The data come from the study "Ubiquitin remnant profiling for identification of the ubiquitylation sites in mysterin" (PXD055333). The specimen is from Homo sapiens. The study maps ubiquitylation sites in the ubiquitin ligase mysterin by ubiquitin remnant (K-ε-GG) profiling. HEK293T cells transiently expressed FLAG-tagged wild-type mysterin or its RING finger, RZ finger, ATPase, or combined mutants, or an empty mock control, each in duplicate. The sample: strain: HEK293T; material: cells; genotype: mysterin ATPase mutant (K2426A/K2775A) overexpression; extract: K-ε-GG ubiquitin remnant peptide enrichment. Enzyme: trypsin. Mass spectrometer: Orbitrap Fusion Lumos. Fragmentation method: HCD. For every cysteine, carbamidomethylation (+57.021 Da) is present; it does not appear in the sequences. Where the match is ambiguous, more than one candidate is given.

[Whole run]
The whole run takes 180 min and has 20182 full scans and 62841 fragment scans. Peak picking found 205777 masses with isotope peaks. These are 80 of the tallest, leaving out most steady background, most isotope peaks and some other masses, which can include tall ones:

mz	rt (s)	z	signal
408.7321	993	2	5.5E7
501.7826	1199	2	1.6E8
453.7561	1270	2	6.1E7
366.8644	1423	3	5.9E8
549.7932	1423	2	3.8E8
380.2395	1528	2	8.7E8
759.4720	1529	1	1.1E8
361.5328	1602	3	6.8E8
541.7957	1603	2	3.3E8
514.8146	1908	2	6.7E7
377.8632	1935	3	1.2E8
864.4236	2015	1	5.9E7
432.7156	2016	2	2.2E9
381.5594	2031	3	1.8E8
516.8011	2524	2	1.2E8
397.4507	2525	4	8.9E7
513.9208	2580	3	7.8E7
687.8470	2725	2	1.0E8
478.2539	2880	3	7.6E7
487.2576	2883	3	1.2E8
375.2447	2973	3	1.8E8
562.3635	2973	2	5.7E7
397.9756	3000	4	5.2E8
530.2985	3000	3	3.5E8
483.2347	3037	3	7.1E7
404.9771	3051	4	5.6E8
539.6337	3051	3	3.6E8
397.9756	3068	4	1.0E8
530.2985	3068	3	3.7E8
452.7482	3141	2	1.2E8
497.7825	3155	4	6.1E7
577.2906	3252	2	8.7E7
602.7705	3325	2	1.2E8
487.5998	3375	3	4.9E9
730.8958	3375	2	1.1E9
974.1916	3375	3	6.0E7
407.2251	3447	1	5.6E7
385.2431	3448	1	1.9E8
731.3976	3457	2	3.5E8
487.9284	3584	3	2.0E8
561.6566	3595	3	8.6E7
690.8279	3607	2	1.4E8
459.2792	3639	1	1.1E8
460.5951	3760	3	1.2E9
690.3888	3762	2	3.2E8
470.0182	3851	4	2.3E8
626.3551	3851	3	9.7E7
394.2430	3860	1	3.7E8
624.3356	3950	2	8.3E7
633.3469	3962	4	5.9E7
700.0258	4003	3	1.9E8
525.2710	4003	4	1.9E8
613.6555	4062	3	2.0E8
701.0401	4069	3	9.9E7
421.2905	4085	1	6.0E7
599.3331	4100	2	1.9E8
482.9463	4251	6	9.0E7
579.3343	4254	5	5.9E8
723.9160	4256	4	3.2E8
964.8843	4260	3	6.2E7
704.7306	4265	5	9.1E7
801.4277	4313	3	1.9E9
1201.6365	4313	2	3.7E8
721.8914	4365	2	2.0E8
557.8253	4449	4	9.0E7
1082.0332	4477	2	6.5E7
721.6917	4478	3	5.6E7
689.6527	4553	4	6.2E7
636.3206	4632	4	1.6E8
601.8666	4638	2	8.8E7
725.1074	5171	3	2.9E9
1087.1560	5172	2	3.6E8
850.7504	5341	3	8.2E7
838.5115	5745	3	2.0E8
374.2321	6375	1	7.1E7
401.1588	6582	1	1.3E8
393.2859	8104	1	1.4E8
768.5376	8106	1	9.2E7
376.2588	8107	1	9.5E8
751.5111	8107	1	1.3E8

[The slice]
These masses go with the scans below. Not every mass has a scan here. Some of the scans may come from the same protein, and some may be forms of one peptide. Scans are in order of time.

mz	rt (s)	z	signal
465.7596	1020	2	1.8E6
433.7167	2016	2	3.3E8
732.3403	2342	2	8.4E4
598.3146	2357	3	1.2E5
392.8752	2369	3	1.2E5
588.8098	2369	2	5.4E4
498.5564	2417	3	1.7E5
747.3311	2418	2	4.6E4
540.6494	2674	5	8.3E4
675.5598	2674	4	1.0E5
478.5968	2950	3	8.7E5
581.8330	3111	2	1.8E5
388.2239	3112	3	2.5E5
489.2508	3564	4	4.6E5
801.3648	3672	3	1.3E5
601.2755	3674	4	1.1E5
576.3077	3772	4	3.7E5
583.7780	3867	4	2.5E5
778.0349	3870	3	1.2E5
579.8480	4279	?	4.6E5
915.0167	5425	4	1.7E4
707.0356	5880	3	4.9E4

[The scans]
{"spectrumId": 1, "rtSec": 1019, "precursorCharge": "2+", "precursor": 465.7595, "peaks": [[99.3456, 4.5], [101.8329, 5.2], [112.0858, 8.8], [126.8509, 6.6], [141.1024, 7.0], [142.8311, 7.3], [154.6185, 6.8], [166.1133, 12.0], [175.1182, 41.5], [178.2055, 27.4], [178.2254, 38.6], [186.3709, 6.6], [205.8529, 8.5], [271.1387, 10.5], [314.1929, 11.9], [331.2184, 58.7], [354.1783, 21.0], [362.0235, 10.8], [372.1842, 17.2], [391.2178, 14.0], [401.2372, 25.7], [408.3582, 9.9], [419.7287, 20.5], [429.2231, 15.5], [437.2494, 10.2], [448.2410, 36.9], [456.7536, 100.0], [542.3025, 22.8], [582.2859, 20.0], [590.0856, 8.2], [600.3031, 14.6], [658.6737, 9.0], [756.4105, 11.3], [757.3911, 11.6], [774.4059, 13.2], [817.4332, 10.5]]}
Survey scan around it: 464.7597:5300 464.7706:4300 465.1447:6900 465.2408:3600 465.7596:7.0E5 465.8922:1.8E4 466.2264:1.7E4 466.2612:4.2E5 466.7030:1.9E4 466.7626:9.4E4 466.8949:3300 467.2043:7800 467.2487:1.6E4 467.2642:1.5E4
First choice: unassigned

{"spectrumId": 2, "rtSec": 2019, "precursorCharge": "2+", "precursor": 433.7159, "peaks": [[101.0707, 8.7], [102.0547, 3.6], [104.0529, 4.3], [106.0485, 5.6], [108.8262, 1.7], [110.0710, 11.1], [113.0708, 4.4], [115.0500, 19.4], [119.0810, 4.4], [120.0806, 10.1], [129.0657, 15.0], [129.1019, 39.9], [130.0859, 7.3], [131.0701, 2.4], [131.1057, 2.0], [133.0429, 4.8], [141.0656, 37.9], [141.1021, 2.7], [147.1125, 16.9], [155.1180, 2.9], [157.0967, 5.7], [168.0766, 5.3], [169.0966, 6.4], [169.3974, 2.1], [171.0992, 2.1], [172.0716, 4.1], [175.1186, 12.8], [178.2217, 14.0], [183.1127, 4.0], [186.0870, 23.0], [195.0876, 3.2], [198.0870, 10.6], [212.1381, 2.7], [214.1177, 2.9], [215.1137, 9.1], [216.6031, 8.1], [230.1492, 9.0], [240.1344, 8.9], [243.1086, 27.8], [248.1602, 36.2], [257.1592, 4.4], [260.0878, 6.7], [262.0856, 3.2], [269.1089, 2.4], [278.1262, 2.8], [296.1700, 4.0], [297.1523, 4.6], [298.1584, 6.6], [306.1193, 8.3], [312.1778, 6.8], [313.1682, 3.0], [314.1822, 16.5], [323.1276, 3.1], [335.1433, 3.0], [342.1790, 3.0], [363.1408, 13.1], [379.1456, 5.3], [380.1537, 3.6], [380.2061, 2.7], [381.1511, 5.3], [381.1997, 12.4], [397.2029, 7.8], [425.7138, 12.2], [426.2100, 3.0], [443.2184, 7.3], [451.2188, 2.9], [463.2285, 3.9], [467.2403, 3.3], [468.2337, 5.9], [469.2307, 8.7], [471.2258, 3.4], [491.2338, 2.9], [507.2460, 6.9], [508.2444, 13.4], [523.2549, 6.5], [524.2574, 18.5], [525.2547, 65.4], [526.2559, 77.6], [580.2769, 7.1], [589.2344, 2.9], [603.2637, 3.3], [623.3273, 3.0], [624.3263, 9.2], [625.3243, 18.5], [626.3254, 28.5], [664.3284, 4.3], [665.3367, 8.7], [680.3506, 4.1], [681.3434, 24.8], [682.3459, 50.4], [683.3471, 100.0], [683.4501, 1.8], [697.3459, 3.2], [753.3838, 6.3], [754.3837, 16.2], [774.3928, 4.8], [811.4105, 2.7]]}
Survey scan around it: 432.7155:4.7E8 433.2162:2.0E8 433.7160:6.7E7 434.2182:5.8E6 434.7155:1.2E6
First choice: unassigned

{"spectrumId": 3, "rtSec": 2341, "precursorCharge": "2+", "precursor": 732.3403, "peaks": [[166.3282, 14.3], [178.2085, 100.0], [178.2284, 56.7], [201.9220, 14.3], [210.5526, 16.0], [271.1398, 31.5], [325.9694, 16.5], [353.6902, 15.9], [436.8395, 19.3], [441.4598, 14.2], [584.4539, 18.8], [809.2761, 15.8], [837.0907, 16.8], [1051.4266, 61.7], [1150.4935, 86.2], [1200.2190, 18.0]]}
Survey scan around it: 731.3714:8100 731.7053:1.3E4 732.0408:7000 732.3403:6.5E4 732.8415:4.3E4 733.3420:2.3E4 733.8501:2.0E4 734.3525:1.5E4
First choice: AK(gg)VELQCECGR
How sure: 60%
Identified fragments: 1150.4935 (y(9)), 1051.4266 (y(8))

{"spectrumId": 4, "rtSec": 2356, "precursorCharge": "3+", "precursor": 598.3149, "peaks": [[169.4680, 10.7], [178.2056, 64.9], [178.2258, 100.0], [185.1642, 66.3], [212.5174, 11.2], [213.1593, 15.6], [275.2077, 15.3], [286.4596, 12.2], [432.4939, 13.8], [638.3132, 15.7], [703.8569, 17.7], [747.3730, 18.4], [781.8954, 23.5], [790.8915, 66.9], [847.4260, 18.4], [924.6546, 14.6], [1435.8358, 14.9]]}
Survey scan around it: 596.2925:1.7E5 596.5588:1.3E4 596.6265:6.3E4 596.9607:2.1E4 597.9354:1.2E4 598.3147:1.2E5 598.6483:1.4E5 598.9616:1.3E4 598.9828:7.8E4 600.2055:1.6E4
First choice: VISSIEQK(gg)TDTSDKK
How sure: 80%
Lower-ranked matches: VISSIEQKTDTSDK(gg)K - 5%
The fragments leave the site open.
Identified fragments for the first candidate: 790.8915 (y(13)++), 185.1642 (a(2)), 847.4260 (y(14)++), 747.3730 (y(12)++), 703.8569 (y(11)++), 638.3132 (y(10)-H2O++), 213.1593 (b(2)), 275.2077 (y(2))

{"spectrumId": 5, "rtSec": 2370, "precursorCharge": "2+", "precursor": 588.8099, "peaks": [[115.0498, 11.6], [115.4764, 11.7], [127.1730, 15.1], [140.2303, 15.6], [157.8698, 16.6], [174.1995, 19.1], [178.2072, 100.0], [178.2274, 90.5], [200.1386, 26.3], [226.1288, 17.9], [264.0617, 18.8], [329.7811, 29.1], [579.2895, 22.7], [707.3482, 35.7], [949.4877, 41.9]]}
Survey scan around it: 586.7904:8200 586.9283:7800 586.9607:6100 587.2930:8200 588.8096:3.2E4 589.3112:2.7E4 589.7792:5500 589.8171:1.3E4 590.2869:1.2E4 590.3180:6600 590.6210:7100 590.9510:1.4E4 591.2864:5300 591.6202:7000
First choice: NIK(gg)QAEFGR
How sure: 90%
Identified fragments: 949.4877 (y(7)), 707.3482 (y(6)), 200.1386 (a(2)), 579.2895 (y(5))

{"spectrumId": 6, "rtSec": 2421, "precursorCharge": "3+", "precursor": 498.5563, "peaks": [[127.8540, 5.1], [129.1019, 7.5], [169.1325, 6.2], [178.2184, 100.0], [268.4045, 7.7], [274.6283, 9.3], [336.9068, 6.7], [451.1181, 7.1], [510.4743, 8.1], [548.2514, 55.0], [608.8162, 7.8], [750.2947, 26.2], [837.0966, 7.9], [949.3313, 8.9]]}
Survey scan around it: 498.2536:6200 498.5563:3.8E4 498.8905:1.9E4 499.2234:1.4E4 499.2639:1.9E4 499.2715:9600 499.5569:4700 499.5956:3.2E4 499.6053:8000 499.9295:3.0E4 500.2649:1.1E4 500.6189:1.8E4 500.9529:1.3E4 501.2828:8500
First choice: K(gg)TCMDPVPSCGK
How sure: 60%
Identified fragments: 548.2514 (y(5)), 750.2947 (b(5)), 274.6283 (y(5)++), 129.1019 (y(1)-H2O)

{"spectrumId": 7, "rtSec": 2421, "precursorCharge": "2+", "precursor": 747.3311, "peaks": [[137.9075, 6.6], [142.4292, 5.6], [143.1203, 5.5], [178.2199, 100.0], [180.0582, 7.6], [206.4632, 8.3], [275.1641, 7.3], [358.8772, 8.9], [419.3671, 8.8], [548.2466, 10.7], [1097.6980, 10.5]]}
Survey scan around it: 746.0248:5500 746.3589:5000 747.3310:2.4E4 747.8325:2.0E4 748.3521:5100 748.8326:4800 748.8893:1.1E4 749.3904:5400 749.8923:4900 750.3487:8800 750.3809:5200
First choice: K(gg)TCMDPVPSCGK
How sure: 60%
Identified fragments: 548.2466 (y(5))

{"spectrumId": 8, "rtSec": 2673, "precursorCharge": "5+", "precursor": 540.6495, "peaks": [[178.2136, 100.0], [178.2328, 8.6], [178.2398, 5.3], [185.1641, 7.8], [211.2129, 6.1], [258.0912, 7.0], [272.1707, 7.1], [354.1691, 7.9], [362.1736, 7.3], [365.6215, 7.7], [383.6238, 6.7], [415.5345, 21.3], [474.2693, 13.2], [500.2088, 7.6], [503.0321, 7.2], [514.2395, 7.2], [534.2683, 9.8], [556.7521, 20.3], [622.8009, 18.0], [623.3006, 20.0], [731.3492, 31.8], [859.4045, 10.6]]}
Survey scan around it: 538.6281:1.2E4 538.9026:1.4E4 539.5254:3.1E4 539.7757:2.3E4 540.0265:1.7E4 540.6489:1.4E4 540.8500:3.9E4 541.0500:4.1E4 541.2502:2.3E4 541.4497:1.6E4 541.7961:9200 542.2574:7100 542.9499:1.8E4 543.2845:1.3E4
First choice: LCHK(gg)GECLVDEPCKQPCTTPR
How sure: 90%
Identified fragments: 731.3492 (y(6)), 415.5345 (y(10)+++), 556.7521 (b(8)++), 623.3006 (y(10)++ isotope), 622.8009 (y(10)++), 474.2693 (y(4)), 859.4045 (y(7)), 500.2088 (b(7)++), 272.1707 (y(2))

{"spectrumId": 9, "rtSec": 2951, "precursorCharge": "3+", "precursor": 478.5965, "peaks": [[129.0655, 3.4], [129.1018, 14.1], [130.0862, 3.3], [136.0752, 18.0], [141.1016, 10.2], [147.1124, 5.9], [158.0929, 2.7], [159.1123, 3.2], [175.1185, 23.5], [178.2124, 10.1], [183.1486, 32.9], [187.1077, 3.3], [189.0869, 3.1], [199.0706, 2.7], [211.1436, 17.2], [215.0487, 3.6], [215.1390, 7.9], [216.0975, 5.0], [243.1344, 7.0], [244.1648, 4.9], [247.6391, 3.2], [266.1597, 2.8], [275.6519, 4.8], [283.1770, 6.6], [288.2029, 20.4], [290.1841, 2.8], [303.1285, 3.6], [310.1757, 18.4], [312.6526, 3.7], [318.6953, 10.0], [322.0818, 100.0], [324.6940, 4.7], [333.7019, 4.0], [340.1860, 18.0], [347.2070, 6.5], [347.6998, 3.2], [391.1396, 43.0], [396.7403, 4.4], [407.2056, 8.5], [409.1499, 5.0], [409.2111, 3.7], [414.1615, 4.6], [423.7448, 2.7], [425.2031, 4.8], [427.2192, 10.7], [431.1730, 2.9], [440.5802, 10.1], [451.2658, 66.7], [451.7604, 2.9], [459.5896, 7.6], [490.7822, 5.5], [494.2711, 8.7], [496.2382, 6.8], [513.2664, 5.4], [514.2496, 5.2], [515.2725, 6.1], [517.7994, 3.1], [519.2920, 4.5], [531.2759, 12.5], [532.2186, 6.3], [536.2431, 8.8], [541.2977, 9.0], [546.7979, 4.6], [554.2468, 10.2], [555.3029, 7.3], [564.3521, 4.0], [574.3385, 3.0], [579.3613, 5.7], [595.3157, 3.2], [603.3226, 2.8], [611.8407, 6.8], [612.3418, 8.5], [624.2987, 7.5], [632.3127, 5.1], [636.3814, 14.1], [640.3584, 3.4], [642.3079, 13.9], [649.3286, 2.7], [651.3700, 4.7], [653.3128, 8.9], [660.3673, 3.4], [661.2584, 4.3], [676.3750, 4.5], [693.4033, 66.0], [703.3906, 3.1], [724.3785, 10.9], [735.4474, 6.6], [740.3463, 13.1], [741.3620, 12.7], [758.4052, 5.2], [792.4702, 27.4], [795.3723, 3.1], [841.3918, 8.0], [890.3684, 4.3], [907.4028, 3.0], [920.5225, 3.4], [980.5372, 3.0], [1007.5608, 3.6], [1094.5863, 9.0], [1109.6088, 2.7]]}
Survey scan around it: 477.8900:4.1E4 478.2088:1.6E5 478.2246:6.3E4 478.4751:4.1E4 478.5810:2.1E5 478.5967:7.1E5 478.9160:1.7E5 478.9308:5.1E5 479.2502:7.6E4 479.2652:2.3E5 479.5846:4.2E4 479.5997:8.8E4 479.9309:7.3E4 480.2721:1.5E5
First choice: PLESSQVK(gg)YLR
How sure: 99%
Identified fragments: 451.2658 (y(3)), 693.4033 (y(4)), 183.1486 (a(2)), 792.4702 (y(5)), 175.1185 (y(1)), 288.2029 (y(2)), 136.0752 (Y immonium), 340.1860 (b(3)), 211.1436 (b(2)), 642.3079 (b(6)), 427.2192 (b(4)), 1094.5863 (y(8)), 624.2987 (b(6)-H2O), 496.2382 (b(5)-H2O), 347.2070 (y(4)++), 514.2496 (b(5)), 676.3750 (y(4)-NH3), 519.2920 (K(gg)YL internal), 396.7403 (y(5)++), 409.2111 (b(4)-H2O), 1007.5608 (y(7)), 303.1285 (SSQ internal), 920.5225 (y(6)), 158.0929 (y(1)-NH3)

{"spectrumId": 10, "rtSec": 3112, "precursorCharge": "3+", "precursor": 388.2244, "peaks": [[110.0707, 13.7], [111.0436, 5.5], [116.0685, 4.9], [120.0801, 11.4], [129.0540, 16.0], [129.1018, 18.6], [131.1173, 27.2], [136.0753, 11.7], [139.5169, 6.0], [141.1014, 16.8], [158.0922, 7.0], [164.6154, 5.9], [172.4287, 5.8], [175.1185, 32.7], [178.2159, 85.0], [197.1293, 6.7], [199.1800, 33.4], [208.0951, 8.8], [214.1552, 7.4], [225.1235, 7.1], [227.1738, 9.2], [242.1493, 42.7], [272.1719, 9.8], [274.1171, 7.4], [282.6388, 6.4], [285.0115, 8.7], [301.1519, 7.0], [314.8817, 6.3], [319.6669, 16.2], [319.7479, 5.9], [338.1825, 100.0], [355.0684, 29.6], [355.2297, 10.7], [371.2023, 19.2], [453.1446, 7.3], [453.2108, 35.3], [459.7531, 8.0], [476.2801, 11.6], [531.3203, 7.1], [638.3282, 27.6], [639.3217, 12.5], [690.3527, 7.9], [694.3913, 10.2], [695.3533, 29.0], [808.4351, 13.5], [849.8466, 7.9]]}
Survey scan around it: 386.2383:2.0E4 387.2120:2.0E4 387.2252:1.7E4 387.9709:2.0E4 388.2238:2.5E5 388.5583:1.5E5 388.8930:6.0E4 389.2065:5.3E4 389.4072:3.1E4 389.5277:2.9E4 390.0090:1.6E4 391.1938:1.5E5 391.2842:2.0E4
First choice: LQLIK(gg)DYR
How sure: 99%
Identified fragments: 338.1825 (y(2)), 242.1493 (b(2)), 453.2108 (y(3)), 175.1185 (y(1)), 695.3533 (y(4)), 808.4351 (y(5)), 136.0753 (Y immonium), 355.2297 (b(3)), 214.1552 (a(2)), 225.1235 (b(2)-NH3), 158.0922 (y(1)-NH3)

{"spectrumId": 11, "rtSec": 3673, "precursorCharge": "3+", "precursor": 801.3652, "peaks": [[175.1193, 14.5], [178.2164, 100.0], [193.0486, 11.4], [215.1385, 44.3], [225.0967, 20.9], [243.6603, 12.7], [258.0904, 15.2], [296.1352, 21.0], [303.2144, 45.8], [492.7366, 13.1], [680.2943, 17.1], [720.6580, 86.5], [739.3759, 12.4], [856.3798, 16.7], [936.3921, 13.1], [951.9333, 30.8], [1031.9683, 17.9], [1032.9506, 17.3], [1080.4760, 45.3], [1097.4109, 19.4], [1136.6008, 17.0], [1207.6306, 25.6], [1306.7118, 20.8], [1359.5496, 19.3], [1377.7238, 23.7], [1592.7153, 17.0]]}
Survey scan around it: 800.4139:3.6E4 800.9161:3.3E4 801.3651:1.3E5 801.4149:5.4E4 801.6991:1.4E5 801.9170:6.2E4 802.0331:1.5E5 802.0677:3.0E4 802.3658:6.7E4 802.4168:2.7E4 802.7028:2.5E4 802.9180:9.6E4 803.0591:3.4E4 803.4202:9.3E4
First choice: ELPCTSLK(gg)SEDATFMCDKR
How sure: 90%
Identified fragments: 720.6580 (y(17)+++), 303.2144 (y(2)), 1080.4760 (y(17)++), 215.1385 (a(2)), 951.9333 (y(15)++), 1359.5496 (y(11)), 1031.9683 (y(16)++), 680.2943 (y(11)++), 856.3798 (y(6)), 175.1193 (y(1))

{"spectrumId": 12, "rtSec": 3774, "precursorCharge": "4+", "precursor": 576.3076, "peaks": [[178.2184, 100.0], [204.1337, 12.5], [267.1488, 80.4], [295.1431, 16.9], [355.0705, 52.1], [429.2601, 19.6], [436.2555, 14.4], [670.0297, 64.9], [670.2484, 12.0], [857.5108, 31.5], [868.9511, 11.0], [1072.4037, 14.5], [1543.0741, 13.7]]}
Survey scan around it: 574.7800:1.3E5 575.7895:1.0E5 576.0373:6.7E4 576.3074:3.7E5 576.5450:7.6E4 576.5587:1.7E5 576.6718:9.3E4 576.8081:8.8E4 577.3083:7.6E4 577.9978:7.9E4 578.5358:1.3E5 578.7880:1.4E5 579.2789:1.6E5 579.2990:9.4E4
First choice: FFPPLQK(gg)QESEPDKLTVGK
How sure: 60%
Identified fragments: 267.1488 (a(2)), 670.0297 (y(17)+++), 857.5108 (y(8)), 429.2601 (y(8)++), 295.1431 (b(2)), 436.2555 (PPLQ internal), 204.1337 (y(2))

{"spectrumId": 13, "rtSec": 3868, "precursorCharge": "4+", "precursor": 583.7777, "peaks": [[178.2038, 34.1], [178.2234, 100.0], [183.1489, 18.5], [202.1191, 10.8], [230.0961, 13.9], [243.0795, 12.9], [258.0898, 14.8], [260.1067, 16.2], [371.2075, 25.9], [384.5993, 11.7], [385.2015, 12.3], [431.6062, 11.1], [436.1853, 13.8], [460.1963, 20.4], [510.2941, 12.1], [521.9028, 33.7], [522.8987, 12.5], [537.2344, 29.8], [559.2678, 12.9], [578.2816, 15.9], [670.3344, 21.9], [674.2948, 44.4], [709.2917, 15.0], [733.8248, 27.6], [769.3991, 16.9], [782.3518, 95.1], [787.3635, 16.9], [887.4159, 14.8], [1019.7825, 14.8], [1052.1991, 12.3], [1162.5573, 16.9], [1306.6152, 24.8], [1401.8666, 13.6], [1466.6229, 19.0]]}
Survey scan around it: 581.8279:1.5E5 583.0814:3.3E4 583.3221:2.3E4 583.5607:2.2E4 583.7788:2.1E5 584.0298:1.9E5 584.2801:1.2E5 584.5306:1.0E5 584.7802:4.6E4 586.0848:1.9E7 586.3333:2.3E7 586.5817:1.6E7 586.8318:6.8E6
First choice: VCGK(gg)PLPCGSLDFIHTCEK
How sure: 99%
Identified fragments: 782.3518 (y(13)++), 674.2948 (y(5)), 521.9028 (y(13)+++), 537.2344 (y(4)), 733.8248 (y(12)++), 1306.6152 (y(11)), 460.1963 (CGK(gg) internal), 1466.6229 (y(12)), 1162.5573 (y(9)), 787.3635 (y(6)), 769.3991 (b(6)), 260.1067 (b(2)), 887.4159 (y(15)++), 258.0898 (PC internal), 230.0961 (PC-CO internal), 436.1853 (y(3)), 559.2678 (b(4)), 385.2015 (b(6)++)

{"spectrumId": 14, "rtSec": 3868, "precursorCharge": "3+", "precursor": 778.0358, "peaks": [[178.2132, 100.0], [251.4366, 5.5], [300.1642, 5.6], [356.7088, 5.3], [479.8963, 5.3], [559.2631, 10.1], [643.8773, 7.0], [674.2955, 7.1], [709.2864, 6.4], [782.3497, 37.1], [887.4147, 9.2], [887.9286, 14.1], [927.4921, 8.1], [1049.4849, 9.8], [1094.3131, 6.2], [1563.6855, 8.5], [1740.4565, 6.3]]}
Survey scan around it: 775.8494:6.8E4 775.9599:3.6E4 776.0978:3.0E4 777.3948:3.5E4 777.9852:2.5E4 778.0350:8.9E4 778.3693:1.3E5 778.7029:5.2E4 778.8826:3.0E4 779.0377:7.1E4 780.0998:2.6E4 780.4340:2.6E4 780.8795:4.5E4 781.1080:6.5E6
The same neutral mass as scan 13, at another charge and at about the same time. The peaks in common include scan 13's b(4), y(5), y(13)++ and y(15)++.
First choice: VCGK(gg)PLPCGSLDFIHTCEK
How sure: 60%
Identified fragments: 782.3497 (y(13)++), 559.2631 (b(4)), 887.4147 (y(15)++), 1563.6855 (y(13)), 674.2955 (y(5))

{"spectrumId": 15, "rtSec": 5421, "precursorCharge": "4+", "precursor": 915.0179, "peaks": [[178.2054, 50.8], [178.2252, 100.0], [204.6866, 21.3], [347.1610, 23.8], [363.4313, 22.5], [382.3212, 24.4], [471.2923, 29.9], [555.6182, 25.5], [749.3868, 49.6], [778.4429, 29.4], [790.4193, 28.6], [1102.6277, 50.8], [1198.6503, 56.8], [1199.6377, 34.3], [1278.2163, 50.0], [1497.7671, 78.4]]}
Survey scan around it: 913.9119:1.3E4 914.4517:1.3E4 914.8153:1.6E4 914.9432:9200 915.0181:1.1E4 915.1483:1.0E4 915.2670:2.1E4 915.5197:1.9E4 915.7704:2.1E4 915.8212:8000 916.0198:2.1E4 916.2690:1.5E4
First choice: APAVAVAPTPVQPPIIVAPVATVPAMPQEK(gg)LASSPK
How sure: 40%
Lower-ranked matches: APAVAVAPTPVQPPIIVAPVATVPAMPQEKLASSPK(gg) - 15%
The fragments leave the site open.
Identified fragments for the first candidate: 1497.7671 (y(13)), 1198.6503 (y(10)), 1102.6277 (b(12)), 1278.2163 (y(24)++), 749.3868 (y(13)++), 778.4429 (b(9)), 790.4193 (y(14)-NH3++)

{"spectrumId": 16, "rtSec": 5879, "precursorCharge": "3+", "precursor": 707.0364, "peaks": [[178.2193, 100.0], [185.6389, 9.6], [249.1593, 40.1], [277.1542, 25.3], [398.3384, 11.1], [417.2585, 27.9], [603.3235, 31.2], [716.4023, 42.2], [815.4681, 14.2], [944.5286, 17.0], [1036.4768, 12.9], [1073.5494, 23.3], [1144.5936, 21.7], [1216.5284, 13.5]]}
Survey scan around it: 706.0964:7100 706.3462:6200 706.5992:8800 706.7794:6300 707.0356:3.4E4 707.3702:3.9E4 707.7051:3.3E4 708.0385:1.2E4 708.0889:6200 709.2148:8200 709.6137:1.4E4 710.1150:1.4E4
First choice: YLVEVEELAEEVLADK(gg)R
How sure: 99%
Identified fragments: 716.4023 (y(5)), 249.1593 (a(2)), 603.3235 (y(4)), 417.2585 (y(2)), 277.1542 (b(2)), 1073.5494 (y(8)), 1144.5936 (y(9)), 944.5286 (y(7)), 815.4681 (y(6))

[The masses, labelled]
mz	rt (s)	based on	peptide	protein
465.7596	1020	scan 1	not assigned	-
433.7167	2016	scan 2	not assigned	-
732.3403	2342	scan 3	AK(gg)VELQCECGR (uncertain)	NFX1, if the peptide is right
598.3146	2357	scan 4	VISSIEQK(gg)TDTSDKK (site uncertain)	YWHAQ
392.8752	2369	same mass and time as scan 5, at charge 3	NIK(gg)QAEFGR	AHCYL1 (or a close relative)
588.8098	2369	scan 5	NIK(gg)QAEFGR	AHCYL1 (or a close relative)
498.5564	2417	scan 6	K(gg)TCMDPVPSCGK (uncertain)	NFX1, if the peptide is right
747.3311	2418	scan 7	K(gg)TCMDPVPSCGK (uncertain)	NFX1, if the peptide is right
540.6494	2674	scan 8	LCHK(gg)GECLVDEPCKQPCTTPR	NFX1
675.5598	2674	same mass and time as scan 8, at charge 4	LCHK(gg)GECLVDEPCKQPCTTPR	NFX1
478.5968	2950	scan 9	PLESSQVK(gg)YLR	TFG
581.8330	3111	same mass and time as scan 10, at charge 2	LQLIK(gg)DYR	YWHAQ
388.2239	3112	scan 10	LQLIK(gg)DYR	YWHAQ
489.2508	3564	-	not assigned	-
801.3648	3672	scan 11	ELPCTSLK(gg)SEDATFMCDKR	NFX1
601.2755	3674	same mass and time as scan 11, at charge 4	ELPCTSLK(gg)SEDATFMCDKR	NFX1
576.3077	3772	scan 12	FFPPLQK(gg)QESEPDKLTVGK (uncertain)	ZMYM4, if the peptide is right
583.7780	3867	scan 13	VCGK(gg)PLPCGSLDFIHTCEK	NFX1
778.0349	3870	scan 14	VCGK(gg)PLPCGSLDFIHTCEK (uncertain)	NFX1, if the peptide is right
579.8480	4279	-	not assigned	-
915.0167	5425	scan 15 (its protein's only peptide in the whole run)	APAVAVAPTPVQPPIIVAPVATVPAMPQEK(gg)LASSPK (only a guess)	RRBP1, if the peptide is right (rests on one peptide)
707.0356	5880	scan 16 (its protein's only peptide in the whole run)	YLVEVEELAEEVLADK(gg)R	PDRG1 (rests on one peptide)

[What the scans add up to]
- Scans 4 and 10: 2 peptides of 14-3-3 protein theta (YWHAQ, P27348). These scans cover residues 61-83 of its 245 residues.
- Scans 8, 11 and 13: 3 peptides of Transcriptional repressor NF-X1 (NFX1, Q12986). These scans cover residues 625-643, 669-687 and 840-860 of its 1120 residues. Scans 3, 6, 7 and 14 may belong here too.